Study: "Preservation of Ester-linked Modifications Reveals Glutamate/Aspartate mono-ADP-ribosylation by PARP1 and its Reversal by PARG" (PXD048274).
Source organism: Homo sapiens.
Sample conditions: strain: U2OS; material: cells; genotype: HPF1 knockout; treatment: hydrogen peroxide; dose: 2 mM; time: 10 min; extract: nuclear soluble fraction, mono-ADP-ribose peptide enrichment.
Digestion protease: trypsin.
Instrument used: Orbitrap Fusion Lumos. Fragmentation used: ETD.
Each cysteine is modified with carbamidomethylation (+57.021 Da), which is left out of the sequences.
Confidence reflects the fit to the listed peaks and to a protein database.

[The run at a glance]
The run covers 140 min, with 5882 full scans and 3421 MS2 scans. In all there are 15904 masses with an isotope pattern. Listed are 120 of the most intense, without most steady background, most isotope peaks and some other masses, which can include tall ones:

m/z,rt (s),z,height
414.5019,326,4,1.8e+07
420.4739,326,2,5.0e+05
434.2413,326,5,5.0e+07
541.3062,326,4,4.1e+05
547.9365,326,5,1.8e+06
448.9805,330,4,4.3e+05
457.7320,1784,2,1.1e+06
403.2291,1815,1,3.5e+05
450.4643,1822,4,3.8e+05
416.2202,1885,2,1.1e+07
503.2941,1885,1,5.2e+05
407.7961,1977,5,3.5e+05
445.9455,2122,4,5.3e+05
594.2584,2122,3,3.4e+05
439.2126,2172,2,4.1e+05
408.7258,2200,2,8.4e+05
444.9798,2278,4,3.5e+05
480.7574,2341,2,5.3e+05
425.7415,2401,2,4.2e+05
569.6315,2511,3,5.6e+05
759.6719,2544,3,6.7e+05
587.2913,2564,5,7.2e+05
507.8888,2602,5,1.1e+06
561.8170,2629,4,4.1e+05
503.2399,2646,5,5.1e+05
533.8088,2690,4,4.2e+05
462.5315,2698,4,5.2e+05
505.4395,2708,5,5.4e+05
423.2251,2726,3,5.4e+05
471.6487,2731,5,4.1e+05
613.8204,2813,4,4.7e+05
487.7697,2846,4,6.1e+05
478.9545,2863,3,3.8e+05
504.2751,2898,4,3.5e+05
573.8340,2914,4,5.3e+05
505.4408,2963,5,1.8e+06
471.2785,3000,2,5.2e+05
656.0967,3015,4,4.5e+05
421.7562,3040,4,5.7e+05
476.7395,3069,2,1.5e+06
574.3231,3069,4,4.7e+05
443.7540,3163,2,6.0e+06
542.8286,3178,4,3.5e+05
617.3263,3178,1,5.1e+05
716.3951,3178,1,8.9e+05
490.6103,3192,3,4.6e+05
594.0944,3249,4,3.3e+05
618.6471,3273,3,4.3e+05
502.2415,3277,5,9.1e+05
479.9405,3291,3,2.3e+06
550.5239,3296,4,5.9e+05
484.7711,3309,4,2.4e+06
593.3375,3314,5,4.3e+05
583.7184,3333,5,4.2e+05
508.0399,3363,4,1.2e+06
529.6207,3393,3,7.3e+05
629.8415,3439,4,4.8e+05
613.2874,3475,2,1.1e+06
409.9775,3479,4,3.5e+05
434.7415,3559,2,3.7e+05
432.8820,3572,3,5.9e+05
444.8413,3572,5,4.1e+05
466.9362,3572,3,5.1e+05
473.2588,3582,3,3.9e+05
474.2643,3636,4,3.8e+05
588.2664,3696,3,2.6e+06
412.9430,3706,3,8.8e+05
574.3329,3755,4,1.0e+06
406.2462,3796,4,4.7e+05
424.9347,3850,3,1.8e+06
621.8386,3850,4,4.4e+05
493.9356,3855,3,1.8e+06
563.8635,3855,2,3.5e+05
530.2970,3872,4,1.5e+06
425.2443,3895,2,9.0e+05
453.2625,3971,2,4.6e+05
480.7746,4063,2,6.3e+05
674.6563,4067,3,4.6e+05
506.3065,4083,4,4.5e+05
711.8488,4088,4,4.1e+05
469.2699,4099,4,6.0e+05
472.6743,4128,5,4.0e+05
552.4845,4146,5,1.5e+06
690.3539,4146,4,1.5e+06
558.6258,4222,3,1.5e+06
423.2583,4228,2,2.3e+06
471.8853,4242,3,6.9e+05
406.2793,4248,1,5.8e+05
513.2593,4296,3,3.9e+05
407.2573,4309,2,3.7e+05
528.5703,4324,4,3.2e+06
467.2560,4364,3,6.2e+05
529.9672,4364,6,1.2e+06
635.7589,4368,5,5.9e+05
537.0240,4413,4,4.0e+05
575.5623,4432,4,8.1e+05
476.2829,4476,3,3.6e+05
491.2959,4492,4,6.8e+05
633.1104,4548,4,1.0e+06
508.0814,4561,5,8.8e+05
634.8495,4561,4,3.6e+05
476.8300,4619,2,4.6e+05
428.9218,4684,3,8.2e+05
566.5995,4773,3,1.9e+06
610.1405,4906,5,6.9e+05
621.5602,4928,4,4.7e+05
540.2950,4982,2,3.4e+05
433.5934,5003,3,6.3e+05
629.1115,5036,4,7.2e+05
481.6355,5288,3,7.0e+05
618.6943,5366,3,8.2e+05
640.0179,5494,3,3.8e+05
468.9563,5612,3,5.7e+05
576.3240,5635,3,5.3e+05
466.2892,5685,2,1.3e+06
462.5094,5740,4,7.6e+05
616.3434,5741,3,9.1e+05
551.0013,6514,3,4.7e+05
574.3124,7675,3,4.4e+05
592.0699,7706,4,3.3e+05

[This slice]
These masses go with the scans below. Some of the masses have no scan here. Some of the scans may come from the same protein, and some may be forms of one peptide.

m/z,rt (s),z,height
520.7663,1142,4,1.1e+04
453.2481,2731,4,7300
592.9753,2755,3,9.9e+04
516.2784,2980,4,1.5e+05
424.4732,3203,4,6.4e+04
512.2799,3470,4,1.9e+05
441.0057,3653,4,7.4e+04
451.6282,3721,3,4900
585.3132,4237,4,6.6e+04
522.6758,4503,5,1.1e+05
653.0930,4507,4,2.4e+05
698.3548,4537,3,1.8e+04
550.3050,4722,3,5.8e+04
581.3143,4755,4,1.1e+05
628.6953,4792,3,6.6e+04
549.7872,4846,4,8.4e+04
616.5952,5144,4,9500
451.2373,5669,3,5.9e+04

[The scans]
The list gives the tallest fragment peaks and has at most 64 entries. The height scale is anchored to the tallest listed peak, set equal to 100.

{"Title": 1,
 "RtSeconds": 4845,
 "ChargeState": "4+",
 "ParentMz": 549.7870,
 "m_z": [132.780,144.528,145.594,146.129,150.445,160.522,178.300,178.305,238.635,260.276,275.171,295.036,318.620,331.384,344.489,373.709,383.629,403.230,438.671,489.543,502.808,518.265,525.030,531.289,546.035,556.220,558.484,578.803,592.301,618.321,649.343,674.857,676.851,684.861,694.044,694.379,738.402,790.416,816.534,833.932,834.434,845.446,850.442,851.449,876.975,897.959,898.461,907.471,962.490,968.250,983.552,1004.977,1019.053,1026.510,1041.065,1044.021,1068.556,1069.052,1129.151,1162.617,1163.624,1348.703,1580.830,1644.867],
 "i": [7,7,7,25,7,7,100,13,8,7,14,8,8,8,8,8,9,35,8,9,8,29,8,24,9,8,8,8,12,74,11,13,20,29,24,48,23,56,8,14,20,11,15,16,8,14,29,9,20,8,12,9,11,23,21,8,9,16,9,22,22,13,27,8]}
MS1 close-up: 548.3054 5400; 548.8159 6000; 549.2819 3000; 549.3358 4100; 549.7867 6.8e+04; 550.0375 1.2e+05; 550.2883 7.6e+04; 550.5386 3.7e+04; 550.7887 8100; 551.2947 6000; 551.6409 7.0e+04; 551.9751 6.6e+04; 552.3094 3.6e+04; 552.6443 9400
Top candidate: KEQQSNIAVFQGKKITFDD (confidence 0.99)
Peak annotations: z7 at 850.44, z8 at 907.47, z9++ at 518.27, z12++ at 676.85, z14++ at 790.42, z15++ at 833.93, z16++ at 897.96, z18++ at 1026.51, c1 at 146.13, c2 at 275.17, c3 at 403.23, c4 at 531.29, c5 at 618.32, c7 at 845.45, c10 at 1162.62, c13++ at 738.40, c18+++ at 694.04, z7+H at 851.45, z14+H at 1580.83, c18+++ isotope at 694.38, z15++ isotope at 834.43, z16++ isotope at 898.46, c10 isotope at 1163.62

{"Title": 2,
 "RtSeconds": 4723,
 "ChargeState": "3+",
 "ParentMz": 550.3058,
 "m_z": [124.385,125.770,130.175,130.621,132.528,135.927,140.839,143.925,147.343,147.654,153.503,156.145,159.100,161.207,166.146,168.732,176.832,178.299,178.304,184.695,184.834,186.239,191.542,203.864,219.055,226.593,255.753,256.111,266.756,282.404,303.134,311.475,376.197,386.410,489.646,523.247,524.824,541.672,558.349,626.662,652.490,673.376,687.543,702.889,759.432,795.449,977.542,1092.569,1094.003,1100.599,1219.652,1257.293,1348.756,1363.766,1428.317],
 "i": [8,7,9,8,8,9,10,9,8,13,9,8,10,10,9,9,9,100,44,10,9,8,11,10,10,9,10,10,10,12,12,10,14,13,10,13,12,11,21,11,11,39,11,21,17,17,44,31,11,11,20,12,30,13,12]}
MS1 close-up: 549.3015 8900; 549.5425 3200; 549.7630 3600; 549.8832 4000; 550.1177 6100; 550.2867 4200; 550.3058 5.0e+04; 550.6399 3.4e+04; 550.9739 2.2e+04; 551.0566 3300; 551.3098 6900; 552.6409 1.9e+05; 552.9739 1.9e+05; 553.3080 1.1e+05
Top candidate: DLGKFQVATDALKSR (confidence 0.90)
Peak annotations: y12 at 1363.77, z1 at 159.10, z5 at 558.35, z6 at 673.38, z11 at 1219.65, z14++ at 759.43, c9 at 977.54, c10 at 1092.57, z12+H at 1348.76

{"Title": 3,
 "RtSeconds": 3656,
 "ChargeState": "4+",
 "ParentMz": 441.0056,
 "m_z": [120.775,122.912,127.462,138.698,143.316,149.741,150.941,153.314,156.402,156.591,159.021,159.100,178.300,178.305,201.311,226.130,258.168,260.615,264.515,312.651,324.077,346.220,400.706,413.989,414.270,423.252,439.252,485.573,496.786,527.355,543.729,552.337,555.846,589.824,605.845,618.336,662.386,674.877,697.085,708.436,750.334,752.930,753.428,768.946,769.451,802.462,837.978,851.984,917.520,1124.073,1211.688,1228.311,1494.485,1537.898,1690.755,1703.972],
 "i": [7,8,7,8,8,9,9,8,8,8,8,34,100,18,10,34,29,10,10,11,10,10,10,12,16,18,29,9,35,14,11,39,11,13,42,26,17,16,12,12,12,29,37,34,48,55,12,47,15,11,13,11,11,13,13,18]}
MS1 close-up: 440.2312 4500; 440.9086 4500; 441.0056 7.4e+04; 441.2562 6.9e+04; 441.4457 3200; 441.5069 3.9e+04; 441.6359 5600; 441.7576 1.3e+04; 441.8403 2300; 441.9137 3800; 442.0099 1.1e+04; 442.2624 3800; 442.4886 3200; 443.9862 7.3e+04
Top candidate: AHRGLRHFWGLRVR (confidence 0.99)
Peak annotations: z1 at 159.10, z2 at 258.17, z3 at 414.27, z4 at 527.36, z7 at 917.52, z9++ at 605.85, z10++ at 662.39, z12++ at 768.95, c2 at 226.13, c4 at 439.25, c5 at 552.34, c6 at 708.44, c7++ at 423.25, c8++ at 496.79, c9++ at 589.82, c10++ at 618.34, c11++ at 674.88, c12++ at 752.93, c13++ at 802.46, z9+H at 1211.69, z12+H at 1537.90, c12++ isotope at 753.43, z12++ isotope at 769.45

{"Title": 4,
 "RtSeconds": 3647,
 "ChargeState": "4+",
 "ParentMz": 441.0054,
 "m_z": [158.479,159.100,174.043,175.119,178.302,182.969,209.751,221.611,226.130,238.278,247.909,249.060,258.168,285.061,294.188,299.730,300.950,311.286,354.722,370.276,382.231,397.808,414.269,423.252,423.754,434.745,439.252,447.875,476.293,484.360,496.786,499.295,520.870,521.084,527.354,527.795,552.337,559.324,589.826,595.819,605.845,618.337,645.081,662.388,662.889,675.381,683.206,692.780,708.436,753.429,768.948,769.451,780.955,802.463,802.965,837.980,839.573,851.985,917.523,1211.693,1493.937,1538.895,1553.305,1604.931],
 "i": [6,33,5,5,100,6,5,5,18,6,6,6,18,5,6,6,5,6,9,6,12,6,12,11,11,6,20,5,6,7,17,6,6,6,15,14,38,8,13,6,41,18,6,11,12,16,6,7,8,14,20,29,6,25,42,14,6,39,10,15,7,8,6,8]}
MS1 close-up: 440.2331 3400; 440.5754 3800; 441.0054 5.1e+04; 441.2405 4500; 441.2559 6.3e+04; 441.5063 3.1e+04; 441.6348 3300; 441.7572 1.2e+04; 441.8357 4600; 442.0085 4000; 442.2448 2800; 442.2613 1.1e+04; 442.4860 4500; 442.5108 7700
Same precursor as scan 3 and at about the same time. Shared peaks include that scan's z1, z2, z3, z4, z7, z9++, z10++ and z12++.
Top candidate: AHRGLRHFWGLRVR (confidence 0.99)
Peak annotations: y1 at 175.12, z1 at 159.10, z2 at 258.17, z3 at 414.27, z4 at 527.35, z7 at 917.52, z8++ at 527.80, z9++ at 605.85, z10++ at 662.39, z12++ at 768.95, c2 at 226.13, c3 at 382.23, c4 at 439.25, c5 at 552.34, c6 at 708.44, c6++ at 354.72, c7++ at 423.25, c8++ at 496.79, c9++ at 589.83, c10++ at 618.34, c13++ at 802.46, z9+H at 1211.69, c7++ isotope at 423.75, z10++ isotope at 662.89, z12++ isotope at 769.45, c13++ isotope at 802.97

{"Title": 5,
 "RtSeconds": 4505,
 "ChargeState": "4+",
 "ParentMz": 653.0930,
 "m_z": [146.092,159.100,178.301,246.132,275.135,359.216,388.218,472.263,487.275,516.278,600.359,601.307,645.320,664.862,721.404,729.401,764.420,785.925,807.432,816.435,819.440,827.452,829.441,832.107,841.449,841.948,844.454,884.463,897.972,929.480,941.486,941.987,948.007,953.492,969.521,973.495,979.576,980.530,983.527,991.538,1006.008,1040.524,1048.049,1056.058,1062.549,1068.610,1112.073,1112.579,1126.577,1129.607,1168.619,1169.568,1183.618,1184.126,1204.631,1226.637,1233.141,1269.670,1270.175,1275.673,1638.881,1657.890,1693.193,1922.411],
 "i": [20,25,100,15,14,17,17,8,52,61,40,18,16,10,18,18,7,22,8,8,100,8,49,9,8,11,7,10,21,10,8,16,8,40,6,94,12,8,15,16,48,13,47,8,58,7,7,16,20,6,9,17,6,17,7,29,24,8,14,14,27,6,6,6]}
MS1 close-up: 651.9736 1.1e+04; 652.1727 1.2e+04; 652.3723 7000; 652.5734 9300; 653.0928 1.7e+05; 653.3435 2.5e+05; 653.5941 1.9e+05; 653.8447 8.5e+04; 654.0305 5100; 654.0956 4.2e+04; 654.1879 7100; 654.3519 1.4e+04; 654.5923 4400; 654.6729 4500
Top candidate: QELQEAKEKVAGIESHSELQISR (confidence 0.99)
Peak annotations: z1 at 159.10, z2 at 246.13, z3 at 359.22, z4 at 487.28, z5 at 600.36, z6 at 729.40, z7 at 816.44, z8 at 953.49, z9 at 1040.52, z10 at 1169.57, z15++ at 819.44, z17++ at 948.01, z18++ at 983.53, z19++ at 1048.05, z20++ at 1112.07, z21++ at 1168.62, z22++ at 1233.14, c1 at 146.09, c2 at 275.14, c3 at 388.22, c4 at 516.28, c5 at 645.32, c7 at 844.45, c8 at 973.50, c12++ at 664.86, c13++ at 721.40, c14++ at 785.93, c15 at 1657.89, c15++ at 829.44, c16++ at 897.97, c17++ at 941.49, c18++ at 1006.01, c19++ at 1062.55, c20++ at 1126.58, c22++ at 1226.64, z15+H at 1638.88, c17++ isotope at 941.99, z20++ isotope at 1112.58

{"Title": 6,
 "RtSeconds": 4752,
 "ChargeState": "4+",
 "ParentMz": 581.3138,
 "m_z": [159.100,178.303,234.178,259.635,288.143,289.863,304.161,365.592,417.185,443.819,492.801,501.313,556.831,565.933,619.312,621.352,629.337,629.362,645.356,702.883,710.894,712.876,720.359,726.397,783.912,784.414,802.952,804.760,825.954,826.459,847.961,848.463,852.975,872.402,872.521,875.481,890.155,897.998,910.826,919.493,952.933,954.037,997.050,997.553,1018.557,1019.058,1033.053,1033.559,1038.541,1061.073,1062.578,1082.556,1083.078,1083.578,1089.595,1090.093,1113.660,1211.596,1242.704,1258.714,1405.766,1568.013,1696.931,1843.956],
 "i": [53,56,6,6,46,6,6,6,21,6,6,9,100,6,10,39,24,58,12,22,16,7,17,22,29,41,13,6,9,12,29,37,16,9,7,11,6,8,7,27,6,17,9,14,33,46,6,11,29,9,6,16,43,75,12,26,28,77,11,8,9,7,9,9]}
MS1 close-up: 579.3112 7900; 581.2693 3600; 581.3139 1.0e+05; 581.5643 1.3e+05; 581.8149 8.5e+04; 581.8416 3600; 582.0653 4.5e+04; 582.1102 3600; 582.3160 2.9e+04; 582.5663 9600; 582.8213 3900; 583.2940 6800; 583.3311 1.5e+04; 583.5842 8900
Top candidate: ELEVMTAKYEGAKVKVLEER (confidence 0.98)
Peak annotations: y2 at 304.16, y5 at 645.36, y7 at 872.52, z1 at 159.10, z2 at 288.14, z3 at 417.19, z5 at 629.34, z8++ at 492.80, z10++ at 556.83, z11++ at 621.35, z12++ at 702.88, z15++ at 852.98, z19+++ at 726.40, c5 at 619.31, c6 at 720.36, c8 at 919.49, c9 at 1082.56, c10 at 1211.60, c14++ at 783.91, c15++ at 847.96, c17++ at 954.04, c18++ at 1018.56, c19++ at 1083.08, z10+H at 1113.66, z11+H at 1242.70, z12+H at 1405.77, c14++ isotope at 784.41, c15++ isotope at 848.46, c18++ isotope at 1019.06, c19++ isotope at 1083.58

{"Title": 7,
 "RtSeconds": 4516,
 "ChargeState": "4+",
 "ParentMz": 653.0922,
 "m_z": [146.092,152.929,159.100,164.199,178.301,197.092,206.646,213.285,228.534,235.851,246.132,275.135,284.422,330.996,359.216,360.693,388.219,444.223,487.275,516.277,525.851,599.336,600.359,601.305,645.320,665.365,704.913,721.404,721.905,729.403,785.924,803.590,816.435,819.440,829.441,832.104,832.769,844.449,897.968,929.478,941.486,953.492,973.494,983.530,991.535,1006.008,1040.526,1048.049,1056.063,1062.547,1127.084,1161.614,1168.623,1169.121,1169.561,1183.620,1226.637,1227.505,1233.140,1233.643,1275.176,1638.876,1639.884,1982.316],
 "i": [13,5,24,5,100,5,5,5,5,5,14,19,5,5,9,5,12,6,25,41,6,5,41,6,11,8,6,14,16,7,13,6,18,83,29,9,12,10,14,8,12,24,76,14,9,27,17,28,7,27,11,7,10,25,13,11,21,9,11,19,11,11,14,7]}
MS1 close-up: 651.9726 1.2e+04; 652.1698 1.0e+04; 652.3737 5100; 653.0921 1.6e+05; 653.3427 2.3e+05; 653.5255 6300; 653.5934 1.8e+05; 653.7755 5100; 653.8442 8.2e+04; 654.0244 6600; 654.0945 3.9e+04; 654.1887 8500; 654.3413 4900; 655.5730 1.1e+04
Same precursor as scan 5 and at about the same time. Recurring here: scan 5's z8, z9, z10, z15++, z18++, z19++, z21++ and z22++.
Top candidate: QELQEAKEKVAGIESHSELQISR (confidence 0.99)
Peak annotations: z1 at 159.10, z2 at 246.13, z3 at 359.22, z4 at 487.28, z5 at 600.36, z6 at 729.40, z7 at 816.44, z8 at 953.49, z9 at 1040.53, z10 at 1169.56, z15++ at 819.44, z18++ at 983.53, z19++ at 1048.05, z21++ at 1168.62, z22++ at 1233.14, c1 at 146.09, c2 at 275.14, c3 at 388.22, c4 at 516.28, c5 at 645.32, c7 at 844.45, c8 at 973.49, c13++ at 721.40, c14++ at 785.92, c15++ at 829.44, c16++ at 897.97, c17++ at 941.49, c18++ at 1006.01, c19++ at 1062.55, c22++ at 1226.64, z15+H at 1638.88, c13++ isotope at 721.91, z21++ isotope at 1169.12, z22++ isotope at 1233.64, z15+H isotope at 1639.88

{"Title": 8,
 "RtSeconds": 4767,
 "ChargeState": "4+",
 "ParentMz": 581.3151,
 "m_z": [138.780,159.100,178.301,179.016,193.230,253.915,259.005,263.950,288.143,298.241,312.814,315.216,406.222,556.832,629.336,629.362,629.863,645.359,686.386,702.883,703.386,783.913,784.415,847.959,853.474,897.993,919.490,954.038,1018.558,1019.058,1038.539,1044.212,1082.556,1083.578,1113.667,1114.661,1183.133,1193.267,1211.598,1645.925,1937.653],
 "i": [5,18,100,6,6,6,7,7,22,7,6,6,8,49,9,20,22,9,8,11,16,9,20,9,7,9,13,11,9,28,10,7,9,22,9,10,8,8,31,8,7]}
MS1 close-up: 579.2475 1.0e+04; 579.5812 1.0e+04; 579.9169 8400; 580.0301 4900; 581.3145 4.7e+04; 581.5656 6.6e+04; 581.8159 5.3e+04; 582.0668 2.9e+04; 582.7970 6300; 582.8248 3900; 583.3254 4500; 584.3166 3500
Same precursor as scan 6 and at about the same time. Shared peaks include scan 6's c15++, c17++, c18++, z1, z2, z5, z10++ and z12++.
Top candidate: ELEVMTAKYEGAKVKVLEER (confidence 0.90)
Peak annotations: y5 at 645.36, z1 at 159.10, z2 at 288.14, z5 at 629.34, z10++ at 556.83, z12++ at 702.88, c8 at 919.49, c9 at 1082.56, c10 at 1211.60, c14++ at 783.91, c15++ at 847.96, c17++ at 954.04, c18++ at 1018.56, z10+H at 1113.67, z12++ isotope at 703.39, z10+H isotope at 1114.66

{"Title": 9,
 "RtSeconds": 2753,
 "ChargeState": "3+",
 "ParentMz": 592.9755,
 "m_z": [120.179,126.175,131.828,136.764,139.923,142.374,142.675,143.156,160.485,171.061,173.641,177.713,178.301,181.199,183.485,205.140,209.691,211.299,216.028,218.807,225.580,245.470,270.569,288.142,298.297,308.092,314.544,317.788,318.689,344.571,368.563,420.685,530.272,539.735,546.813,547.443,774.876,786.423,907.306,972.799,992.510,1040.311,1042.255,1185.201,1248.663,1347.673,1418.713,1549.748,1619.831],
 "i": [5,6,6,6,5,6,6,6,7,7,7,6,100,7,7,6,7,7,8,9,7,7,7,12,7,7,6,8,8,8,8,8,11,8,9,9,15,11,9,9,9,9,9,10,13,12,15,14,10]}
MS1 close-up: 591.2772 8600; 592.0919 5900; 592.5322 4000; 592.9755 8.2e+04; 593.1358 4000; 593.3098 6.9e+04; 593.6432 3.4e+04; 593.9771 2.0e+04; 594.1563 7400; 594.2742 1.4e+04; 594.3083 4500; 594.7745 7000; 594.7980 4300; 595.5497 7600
Top candidate: LVMAESEKSQKLEER (confidence 0.90)
Peak annotations: z2 at 288.14, z4 at 530.27, z6 at 786.42, z13++ at 774.88, c9 at 992.51, c11 at 1248.66, c14 at 1619.83, z11+H at 1347.67, z12+H at 1418.71, z13+H at 1549.75

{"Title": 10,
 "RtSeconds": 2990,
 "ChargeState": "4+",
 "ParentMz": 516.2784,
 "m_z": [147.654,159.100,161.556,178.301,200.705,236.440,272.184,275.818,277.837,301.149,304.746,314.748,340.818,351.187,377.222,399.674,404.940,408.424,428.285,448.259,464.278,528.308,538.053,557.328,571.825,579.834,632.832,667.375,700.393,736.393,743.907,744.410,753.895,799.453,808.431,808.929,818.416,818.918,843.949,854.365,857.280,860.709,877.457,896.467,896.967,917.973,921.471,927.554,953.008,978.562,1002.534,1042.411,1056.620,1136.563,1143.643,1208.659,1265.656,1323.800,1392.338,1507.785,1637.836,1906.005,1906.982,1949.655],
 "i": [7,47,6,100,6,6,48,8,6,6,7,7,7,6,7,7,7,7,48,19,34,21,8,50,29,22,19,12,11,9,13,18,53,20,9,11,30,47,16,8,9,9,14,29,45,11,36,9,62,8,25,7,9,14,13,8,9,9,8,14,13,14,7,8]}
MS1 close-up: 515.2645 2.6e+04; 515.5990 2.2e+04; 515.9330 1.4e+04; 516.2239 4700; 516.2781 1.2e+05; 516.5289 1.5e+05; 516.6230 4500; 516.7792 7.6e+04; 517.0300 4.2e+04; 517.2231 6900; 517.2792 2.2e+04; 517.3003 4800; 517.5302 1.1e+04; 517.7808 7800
Top candidate: LVM(ox)AESEKSQKLEERLR (confidence 0.99)
Peak annotations: z1 at 159.10, z2 at 272.18, z3 at 428.29, z4 at 557.33, z6 at 799.45, z7 at 927.55, z7++ at 464.28, z8++ at 528.31, z9++ at 571.83, z11++ at 700.39, z12++ at 743.91, z13++ at 808.43, z14++ at 843.95, c3 at 377.22, c4 at 448.26, c8 at 921.47, c10 at 1136.56, c11++ at 632.83, c13++ at 753.90, c14++ at 818.42, c15++ at 896.47, c16++ at 953.01, z8+H at 1056.62, z9+H at 1143.64, z12++ isotope at 744.41, z13++ isotope at 808.93, c14++ isotope at 818.92, c15++ isotope at 896.97

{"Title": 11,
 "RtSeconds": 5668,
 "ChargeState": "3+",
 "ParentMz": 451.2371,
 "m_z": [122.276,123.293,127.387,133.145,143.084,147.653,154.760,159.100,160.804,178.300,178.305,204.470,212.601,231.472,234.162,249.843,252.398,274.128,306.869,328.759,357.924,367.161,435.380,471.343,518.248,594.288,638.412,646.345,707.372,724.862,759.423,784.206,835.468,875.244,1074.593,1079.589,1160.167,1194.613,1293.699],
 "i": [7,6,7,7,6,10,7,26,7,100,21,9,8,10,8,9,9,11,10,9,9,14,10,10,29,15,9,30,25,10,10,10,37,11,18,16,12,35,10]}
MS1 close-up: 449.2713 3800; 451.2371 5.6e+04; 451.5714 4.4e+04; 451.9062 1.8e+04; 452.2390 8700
Top candidate: DFSVQIKFPDR (confidence 0.99)
Peak annotations: z1 at 159.10, z2 at 274.13, z4 at 518.25, z5 at 646.35, z6 at 759.42, c3 at 367.16, c5 at 594.29, c6 at 707.37, c7 at 835.47, c9 at 1079.59, c10 at 1194.61, z9+H at 1074.59

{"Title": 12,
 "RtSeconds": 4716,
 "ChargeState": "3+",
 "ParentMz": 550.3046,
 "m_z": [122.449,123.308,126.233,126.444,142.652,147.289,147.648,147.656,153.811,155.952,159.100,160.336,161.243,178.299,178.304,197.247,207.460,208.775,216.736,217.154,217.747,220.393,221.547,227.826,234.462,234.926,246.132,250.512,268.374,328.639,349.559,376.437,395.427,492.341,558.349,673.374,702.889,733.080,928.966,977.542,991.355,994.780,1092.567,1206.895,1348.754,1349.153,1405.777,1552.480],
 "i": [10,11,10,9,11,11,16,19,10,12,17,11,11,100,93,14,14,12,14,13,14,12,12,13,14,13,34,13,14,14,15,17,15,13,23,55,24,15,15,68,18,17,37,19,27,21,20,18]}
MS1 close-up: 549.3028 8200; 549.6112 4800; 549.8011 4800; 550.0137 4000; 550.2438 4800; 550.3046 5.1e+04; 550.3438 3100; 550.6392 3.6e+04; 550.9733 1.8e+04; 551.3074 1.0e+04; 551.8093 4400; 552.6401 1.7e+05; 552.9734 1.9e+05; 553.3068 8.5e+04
Same precursor as scan 2 and at about the same time. The peaks in common include that scan's c9, c10, z1, z5 and z6.
Top candidate: DLGKFQVATDALKSR (confidence 0.90)
Peak annotations: z1 at 159.10, z2 at 246.13, z5 at 558.35, z6 at 673.37, c9 at 977.54, c10 at 1092.57, c13++ at 702.89, z12+H at 1348.75, z13+H at 1405.78

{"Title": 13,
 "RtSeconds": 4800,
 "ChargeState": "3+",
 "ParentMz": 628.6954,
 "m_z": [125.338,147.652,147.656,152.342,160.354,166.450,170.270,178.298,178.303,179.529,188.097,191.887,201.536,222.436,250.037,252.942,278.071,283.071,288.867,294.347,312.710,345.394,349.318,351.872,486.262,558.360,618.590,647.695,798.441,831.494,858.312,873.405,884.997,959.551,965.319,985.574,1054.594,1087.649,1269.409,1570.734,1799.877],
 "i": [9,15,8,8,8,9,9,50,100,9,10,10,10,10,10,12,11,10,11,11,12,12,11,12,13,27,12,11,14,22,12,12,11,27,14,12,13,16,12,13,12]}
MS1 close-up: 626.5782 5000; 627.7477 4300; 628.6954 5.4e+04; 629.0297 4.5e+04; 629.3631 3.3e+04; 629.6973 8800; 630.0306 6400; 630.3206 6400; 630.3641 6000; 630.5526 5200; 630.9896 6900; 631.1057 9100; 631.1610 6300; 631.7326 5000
Top candidate: VALEKSVSQKVAAAMPVR (confidence 0.90)
Peak annotations: z4 at 486.26, z8 at 798.44, z10 at 1054.59, z17++ at 885.00, c5 at 558.36, c8 at 831.49, c9 at 959.55, c10 at 1087.65

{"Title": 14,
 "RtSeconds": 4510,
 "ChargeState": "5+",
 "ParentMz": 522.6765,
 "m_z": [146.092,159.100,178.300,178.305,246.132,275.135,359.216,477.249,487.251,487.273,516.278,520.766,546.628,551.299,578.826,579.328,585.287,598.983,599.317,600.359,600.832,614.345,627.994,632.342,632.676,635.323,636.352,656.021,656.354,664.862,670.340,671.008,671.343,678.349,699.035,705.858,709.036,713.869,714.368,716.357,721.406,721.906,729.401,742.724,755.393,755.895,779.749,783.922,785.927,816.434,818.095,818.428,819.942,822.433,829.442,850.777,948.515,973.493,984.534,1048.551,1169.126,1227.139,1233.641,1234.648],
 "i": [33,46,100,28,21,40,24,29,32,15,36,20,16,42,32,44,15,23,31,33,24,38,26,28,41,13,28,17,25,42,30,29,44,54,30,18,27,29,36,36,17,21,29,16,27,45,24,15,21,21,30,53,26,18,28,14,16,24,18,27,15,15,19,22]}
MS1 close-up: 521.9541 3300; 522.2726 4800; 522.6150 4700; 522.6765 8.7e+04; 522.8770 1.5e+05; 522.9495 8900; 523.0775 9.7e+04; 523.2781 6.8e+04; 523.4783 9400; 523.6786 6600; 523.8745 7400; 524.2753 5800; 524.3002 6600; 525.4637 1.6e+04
Same neutral mass as scan 5, in a different charge state and at about the same time. Recurring here: that scan's c15++, z1, z2, z3, z4, z5, z6 and z7.
Top candidate: QELQEAKEKVAGIESHSELQISR (confidence 0.99)
Peak annotations: z1 at 159.10, z2 at 246.13, z3 at 359.22, z4 at 487.27, z5 at 600.36, z6 at 729.40, z7 at 816.43, z8++ at 477.25, z9++ at 520.77, z10++ at 585.29, z12++ at 670.34, z13++ at 705.86, z14++ at 755.39, z15+++ at 546.63, z17+++ at 632.34, z18+++ at 656.02, z19+++ at 699.04, z22+++ at 822.43, c1 at 146.09, c2 at 275.14, c4 at 516.28, c6 at 716.36, c8 at 973.49, c8++ at 487.25, c9++ at 551.30, c10++ at 600.83, c11++ at 636.35, c12++ at 664.86, c13++ at 721.41, c14++ at 785.93, c15++ at 829.44, c16+++ at 598.98, c17+++ at 627.99, c18+++ at 671.01, c22+++ at 818.10, c16+++ isotope at 599.32, z17+++ isotope at 632.68, z18+++ isotope at 656.35, c18+++ isotope at 671.34, c13++ isotope at 721.91, z14++ isotope at 755.90, c22+++ isotope at 818.43

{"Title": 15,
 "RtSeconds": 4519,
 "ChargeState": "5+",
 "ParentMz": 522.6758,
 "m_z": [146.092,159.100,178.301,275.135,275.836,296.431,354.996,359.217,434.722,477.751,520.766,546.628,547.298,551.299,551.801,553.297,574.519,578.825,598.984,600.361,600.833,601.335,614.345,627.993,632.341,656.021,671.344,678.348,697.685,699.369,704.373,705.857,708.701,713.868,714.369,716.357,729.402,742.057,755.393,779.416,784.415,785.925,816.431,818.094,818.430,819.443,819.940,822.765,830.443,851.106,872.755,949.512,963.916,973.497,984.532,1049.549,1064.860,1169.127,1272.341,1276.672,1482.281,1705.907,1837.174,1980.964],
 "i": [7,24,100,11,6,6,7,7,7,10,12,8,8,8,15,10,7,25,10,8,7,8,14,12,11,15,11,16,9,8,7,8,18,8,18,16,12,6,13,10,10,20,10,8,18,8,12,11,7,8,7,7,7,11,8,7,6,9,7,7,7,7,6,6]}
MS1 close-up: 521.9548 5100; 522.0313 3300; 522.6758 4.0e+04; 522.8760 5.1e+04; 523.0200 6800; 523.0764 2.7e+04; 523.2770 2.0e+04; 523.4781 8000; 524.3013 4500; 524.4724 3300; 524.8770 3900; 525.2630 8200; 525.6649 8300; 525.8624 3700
Same neutral mass as scan 5, at another charge and at about the same time. Recurring here: that scan's c8, c14++, z1, z3, z5, z6, z7 and z15++.
Top candidate: QELQEAKEKVAGIESHSELQISR (confidence 0.99)
Peak annotations: z1 at 159.10, z3 at 359.22, z5 at 600.36, z6 at 729.40, z7 at 816.43, z9++ at 520.77, z13++ at 705.86, z14++ at 755.39, z15++ at 819.44, z15+++ at 546.63, z17+++ at 632.34, z18+++ at 656.02, z21+++ at 779.42, c1 at 146.09, c2 at 275.14, c6 at 716.36, c8 at 973.50, c9++ at 551.30, c10++ at 600.83, c14++ at 785.93, c15+++ at 553.30, c16+++ at 598.98, c17+++ at 627.99, c19+++ at 708.70, c22+++ at 818.09, c10++ isotope at 601.34, c22+++ isotope at 818.43, z15++ isotope at 819.94

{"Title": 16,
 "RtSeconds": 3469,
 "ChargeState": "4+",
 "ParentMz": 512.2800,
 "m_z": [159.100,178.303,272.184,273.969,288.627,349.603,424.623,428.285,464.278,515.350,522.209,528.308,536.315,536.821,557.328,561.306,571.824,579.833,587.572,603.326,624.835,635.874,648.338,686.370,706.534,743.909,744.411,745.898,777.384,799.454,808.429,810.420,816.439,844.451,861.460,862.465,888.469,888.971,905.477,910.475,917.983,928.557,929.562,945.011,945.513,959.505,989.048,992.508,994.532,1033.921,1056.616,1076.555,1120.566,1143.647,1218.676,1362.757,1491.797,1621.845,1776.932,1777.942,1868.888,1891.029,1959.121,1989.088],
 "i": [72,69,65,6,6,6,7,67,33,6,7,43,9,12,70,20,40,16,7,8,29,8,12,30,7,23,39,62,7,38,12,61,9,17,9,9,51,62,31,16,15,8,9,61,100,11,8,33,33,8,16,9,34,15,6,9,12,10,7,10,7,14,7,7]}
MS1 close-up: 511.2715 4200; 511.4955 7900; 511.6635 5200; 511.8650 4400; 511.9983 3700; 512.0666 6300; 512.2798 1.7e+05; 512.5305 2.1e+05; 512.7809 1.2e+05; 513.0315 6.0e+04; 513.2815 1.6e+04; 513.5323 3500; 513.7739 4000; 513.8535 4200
Against scan 10, the neutral mass is about 15.99 Da lighter. The peaks in common include scan 10's z3, z4, z6, z7++, z8++, z9++, z12++ and z13++. Moved by the same mass, divided by the ion's charge: that scan's c8 to 905.48, c10 to 1120.57, c11++ to 624.84, c13++ to 745.90, c14++ to 810.42.
Top candidate: LVMAESEKSQKLEERLR (confidence 0.99)
Peak annotations: z1 at 159.10, z2 at 272.18, z3 at 428.29, z4 at 557.33, z5 at 686.37, z6 at 799.45, z7++ at 464.28, z8++ at 528.31, z9++ at 571.82, z10++ at 635.87, z12++ at 743.91, z13++ at 808.43, c5 at 561.31, c6 at 648.34, c7 at 777.38, c8 at 905.48, c9 at 992.51, c10 at 1120.57, c11++ at 624.84, c13++ at 745.90, c14++ at 810.42, c15++ at 888.47, c16++ at 945.01, z7+H at 928.56, z8+H at 1056.62, z9+H at 1143.65, z12++ isotope at 744.41, c15++ isotope at 888.97, z7+H isotope at 929.56, c16++ isotope at 945.51

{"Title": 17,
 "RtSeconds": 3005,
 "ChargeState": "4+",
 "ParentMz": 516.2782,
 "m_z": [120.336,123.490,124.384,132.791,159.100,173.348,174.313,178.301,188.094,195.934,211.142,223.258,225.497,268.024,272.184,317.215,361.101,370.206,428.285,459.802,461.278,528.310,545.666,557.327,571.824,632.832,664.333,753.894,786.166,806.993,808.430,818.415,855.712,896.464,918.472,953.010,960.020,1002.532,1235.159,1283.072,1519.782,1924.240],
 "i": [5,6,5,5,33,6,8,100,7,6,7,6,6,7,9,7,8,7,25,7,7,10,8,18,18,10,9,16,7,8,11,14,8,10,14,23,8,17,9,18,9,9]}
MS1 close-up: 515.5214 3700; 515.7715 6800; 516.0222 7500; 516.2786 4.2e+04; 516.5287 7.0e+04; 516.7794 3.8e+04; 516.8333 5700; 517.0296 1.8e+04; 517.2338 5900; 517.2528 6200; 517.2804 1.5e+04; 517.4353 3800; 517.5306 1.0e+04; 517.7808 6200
The same precursor as scan 10 and at about the same time. The peaks in common include scan 10's c16++, z1, z2, z3, z4, z8++, z9++ and z13++.
Top candidate: LVM(ox)AESEKSQKLEERLR (confidence 0.99)
Peak annotations: z1 at 159.10, z2 at 272.18, z3 at 428.29, z4 at 557.33, z8++ at 528.31, z9++ at 571.82, z13++ at 808.43, c6 at 664.33, c11++ at 632.83, c13++ at 753.89, c14++ at 818.42, c15++ at 896.46, c16++ at 953.01

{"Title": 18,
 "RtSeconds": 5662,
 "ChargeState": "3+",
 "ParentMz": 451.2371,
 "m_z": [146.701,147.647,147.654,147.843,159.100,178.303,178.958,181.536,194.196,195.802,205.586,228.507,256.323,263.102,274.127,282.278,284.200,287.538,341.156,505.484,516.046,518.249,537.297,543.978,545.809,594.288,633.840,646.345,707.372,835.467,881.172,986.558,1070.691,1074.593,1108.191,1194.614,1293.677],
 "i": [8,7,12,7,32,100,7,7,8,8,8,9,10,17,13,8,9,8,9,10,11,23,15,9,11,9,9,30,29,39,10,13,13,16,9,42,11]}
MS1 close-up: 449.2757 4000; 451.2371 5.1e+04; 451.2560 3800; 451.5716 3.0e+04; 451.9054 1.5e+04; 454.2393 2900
The same precursor as scan 11 and at about the same time. Recurring here: scan 11's c5, c6, c7, c10, z1, z2, z4 and z5.
Top candidate: DFSVQIKFPDR (confidence 0.99)
Peak annotations: z1 at 159.10, z2 at 274.13, z4 at 518.25, z5 at 646.35, z8 at 986.56, z9++ at 537.30, c5 at 594.29, c6 at 707.37, c7 at 835.47, c10 at 1194.61, z9+H at 1074.59

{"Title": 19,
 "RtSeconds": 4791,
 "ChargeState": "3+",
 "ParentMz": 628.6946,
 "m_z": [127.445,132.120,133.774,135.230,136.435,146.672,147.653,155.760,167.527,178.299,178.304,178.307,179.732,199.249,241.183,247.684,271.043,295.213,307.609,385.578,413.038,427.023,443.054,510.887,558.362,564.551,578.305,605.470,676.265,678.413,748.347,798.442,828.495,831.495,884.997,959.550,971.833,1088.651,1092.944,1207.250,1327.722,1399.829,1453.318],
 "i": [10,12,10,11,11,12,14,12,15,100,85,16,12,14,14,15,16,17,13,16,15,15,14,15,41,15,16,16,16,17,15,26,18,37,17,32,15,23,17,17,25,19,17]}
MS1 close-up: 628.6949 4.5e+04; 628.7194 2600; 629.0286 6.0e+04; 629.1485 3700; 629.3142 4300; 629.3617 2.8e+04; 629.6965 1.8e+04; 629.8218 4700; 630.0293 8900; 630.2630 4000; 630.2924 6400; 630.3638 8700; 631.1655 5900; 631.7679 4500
The same precursor as scan 13 and at about the same time. Shared peaks include that scan's c5, c8, c9, z8 and z17++.
Top candidate: VALEKSVSQKVAAAMPVR (confidence 0.90)
Peak annotations: z8 at 798.44, z13 at 1327.72, z17++ at 885.00, c5 at 558.36, c8 at 831.50, c9 at 959.55, c14 at 1399.83

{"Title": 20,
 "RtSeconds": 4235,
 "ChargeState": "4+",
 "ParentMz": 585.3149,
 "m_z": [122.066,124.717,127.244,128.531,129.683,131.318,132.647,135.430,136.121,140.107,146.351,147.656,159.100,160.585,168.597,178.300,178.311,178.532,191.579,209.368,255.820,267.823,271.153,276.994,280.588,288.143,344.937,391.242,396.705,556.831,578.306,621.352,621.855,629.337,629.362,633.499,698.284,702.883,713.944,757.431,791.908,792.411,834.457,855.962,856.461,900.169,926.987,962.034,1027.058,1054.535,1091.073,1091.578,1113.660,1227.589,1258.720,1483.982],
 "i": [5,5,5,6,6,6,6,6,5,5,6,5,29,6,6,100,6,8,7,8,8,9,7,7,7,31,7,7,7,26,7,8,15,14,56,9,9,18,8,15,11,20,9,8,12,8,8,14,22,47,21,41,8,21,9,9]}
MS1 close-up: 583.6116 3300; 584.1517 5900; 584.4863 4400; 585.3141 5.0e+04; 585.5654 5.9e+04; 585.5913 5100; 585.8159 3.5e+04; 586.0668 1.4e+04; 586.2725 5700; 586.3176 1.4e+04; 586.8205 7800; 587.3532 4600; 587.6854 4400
Compared with scan 8, this peptide measures about 16.00 Da heavier. The peaks in common include scan 8's z1, z2, z5, z10++ and z12++. Shifted by that mass, divided by the ion's charge: scan 8's c10 to 1227.59, c14++ to 791.91, c15++ to 855.96, c17++ to 962.03.
Top candidate: ELEVM(ox)TAKYEGAKVKVLEER (confidence 0.90)
Peak annotations: z1 at 159.10, z2 at 288.14, z5 at 629.34, z6 at 757.43, z10++ at 556.83, z11++ at 621.35, z12++ at 702.88, c10 at 1227.59, c14++ at 791.91, c15++ at 855.96, c17++ at 962.03, c19++ at 1091.07, z10+H at 1113.66, c14++ isotope at 792.41, c15++ isotope at 856.46, c19++ isotope at 1091.58

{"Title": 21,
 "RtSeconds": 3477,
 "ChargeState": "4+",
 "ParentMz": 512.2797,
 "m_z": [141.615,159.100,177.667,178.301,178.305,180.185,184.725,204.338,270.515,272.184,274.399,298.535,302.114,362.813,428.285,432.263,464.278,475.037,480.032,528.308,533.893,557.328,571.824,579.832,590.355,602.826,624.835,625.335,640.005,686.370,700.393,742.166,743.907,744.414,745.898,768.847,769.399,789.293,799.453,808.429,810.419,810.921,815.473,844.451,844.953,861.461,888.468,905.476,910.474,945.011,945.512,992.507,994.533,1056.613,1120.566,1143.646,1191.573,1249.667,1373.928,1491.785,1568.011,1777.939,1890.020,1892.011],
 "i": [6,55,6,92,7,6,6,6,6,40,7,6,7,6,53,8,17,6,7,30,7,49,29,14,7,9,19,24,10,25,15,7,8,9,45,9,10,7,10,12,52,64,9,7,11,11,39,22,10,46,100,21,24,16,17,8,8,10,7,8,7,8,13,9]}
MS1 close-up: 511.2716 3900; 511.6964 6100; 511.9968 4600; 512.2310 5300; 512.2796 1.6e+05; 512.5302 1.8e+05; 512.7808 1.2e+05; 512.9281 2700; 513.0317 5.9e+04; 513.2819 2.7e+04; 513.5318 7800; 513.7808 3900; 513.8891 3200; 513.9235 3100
The same precursor as scan 16 and at about the same time. The peaks in common include that scan's z4, z5, z6, z7++, z8++, z9++, z12++ and z13++.
Top candidate: LVMAESEKSQKLEERLR (confidence 0.99)
Peak annotations: y6 at 815.47, z1 at 159.10, z2 at 272.18, z3 at 428.29, z4 at 557.33, z5 at 686.37, z6 at 799.45, z7++ at 464.28, z8++ at 528.31, z9++ at 571.82, z11++ at 700.39, z12++ at 743.91, z13++ at 808.43, c4 at 432.26, c8 at 905.48, c9 at 992.51, c10 at 1120.57, c11++ at 624.84, c13++ at 745.90, c14++ at 810.42, c15++ at 888.47, c16++ at 945.01, z8+H at 1056.61, z9+H at 1143.65, c11++ isotope at 625.34, z12++ isotope at 744.41, c14++ isotope at 810.92, c16++ isotope at 945.51

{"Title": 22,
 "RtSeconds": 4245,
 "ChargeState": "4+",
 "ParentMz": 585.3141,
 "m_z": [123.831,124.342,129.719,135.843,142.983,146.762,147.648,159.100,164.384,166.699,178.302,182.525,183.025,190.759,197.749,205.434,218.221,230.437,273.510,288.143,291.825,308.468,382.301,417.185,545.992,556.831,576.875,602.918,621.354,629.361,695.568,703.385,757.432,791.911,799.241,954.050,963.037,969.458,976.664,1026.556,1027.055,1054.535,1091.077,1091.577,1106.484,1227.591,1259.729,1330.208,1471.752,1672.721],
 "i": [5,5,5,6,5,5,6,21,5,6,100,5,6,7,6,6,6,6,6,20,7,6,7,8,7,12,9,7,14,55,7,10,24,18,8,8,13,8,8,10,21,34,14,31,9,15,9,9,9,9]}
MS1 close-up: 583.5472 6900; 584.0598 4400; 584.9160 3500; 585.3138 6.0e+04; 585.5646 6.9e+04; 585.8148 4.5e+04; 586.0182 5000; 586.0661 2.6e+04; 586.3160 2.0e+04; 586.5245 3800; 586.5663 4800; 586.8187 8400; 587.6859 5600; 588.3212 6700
Same precursor as scan 20 and at about the same time. The peaks in common include that scan's c10, c14++, c19++, z1, z2, z6, z10++ and z11++.
Top candidate: ELEVM(ox)TAKYEGAKVKVLEER (confidence 0.90)
Peak annotations: z1 at 159.10, z2 at 288.14, z3 at 417.19, z6 at 757.43, z10++ at 556.83, z11++ at 621.35, c10 at 1227.59, c14++ at 791.91, c18++ at 1026.56, c19++ at 1091.08, c18++ isotope at 1027.06, c19++ isotope at 1091.58

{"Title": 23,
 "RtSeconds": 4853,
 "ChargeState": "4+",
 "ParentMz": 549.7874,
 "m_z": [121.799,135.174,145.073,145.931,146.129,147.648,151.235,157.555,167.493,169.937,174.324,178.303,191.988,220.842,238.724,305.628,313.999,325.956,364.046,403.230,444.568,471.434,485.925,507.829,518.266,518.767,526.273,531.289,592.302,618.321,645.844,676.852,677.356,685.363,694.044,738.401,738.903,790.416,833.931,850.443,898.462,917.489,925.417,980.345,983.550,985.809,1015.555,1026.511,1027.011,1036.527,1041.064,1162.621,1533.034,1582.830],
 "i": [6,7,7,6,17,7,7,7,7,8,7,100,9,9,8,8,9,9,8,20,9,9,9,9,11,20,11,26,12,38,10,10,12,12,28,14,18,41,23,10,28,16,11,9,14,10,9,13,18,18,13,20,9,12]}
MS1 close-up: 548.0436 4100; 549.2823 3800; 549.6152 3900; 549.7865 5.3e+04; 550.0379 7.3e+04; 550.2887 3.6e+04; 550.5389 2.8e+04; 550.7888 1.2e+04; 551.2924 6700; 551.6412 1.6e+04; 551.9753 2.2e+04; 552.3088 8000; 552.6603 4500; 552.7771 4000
The same precursor as scan 1 and at about the same time. Shared peaks include that scan's c13++, c18+++, z7, z9++, z12++, z14++, z15++ and z18++.
Top candidate: KEQQSNIAVFQGKKITFDD (confidence 0.99)
Peak annotations: z7 at 850.44, z9++ at 518.27, z12++ at 676.85, z14++ at 790.42, z15++ at 833.93, z18++ at 1026.51, c1 at 146.13, c3 at 403.23, c4 at 531.29, c5 at 618.32, c9 at 1015.56, c10 at 1162.62, c11++ at 645.84, c13++ at 738.40, c18+++ at 694.04, z9+H at 1036.53, z12++ isotope at 677.36, c13++ isotope at 738.90, z18++ isotope at 1027.01

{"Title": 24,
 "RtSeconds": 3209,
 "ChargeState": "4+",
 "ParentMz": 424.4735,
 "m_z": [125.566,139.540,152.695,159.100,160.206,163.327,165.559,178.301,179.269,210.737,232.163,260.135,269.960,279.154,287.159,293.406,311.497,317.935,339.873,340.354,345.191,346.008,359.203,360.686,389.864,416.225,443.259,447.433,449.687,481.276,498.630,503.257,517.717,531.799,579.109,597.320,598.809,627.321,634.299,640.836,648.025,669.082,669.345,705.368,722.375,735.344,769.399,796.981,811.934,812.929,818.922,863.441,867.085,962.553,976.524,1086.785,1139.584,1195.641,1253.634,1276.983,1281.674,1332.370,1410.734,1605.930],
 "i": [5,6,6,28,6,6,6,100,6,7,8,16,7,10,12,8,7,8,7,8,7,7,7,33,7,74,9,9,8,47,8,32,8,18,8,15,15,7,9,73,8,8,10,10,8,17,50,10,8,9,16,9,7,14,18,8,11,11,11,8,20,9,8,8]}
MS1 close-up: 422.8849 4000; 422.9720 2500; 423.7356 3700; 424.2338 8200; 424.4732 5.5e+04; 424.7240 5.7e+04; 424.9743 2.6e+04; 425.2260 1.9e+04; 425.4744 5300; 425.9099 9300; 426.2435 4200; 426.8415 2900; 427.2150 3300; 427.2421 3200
Top candidate: GGAGVGSMTKIYGGRQR (confidence 0.99)
Peak annotations: z1 at 159.10, z2 at 287.16, z3 at 443.26, z5++ at 279.15, z6++ at 360.69, z8++ at 481.28, z9++ at 531.80, z10++ at 597.32, z11++ at 640.84, z12++ at 669.35, c4 at 260.14, c5 at 359.20, c6 at 416.23, c7 at 503.26, c8 at 634.30, c9 at 735.34, c10 at 863.44, c11 at 976.52, c12 at 1139.58, c13++ at 598.81, c14 at 1253.63, c14++ at 627.32, c15++ at 705.37, c16++ at 769.40, z8+H at 962.55, z11+H at 1281.67

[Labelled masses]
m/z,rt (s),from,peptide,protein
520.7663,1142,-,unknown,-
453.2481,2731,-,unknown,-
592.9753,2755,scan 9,LVMAESEKSQKLEER,NUMA1
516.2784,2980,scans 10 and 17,LVM(ox)AESEKSQKLEERLR,NUMA1
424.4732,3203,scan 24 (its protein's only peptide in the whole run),GGAGVGSMTKIYGGRQR,RPS19 (rests on one peptide)
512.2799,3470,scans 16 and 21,LVMAESEKSQKLEERLR,NUMA1
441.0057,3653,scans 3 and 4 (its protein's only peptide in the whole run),AHRGLRHFWGLRVR,RPS18 (rests on one peptide)
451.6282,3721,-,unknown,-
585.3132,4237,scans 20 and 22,ELEVM(ox)TAKYEGAKVKVLEER,NUMA1
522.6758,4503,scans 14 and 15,QELQEAKEKVAGIESHSELQISR,NUMA1
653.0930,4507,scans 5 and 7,QELQEAKEKVAGIESHSELQISR,NUMA1
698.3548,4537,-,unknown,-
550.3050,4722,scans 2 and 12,DLGKFQVATDALKSR,NUMA1
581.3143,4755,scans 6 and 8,ELEVMTAKYEGAKVKVLEER,NUMA1
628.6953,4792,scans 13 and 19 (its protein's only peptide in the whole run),VALEKSVSQKVAAAMPVR,SNW1 (rests on one peptide)
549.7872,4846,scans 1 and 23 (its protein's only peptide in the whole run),KEQQSNIAVFQGKKITFDD,SRFBP1 (rests on one peptide)
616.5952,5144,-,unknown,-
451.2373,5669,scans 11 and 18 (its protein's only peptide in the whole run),DFSVQIKFPDR,HDLBP (rests on one peptide)

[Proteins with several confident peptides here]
- Scans 2, 5, 6, 7, 8, 9, 10, 12, 14, 15, 16, 17, 20, 21 and 22: 5 peptides of Nuclear mitotic apparatus protein 1 (NUMA1, Q14980). These scans cover residues 847-869, 1254-1270, 1504-1523 and 1696-1710 of its 2115 residues.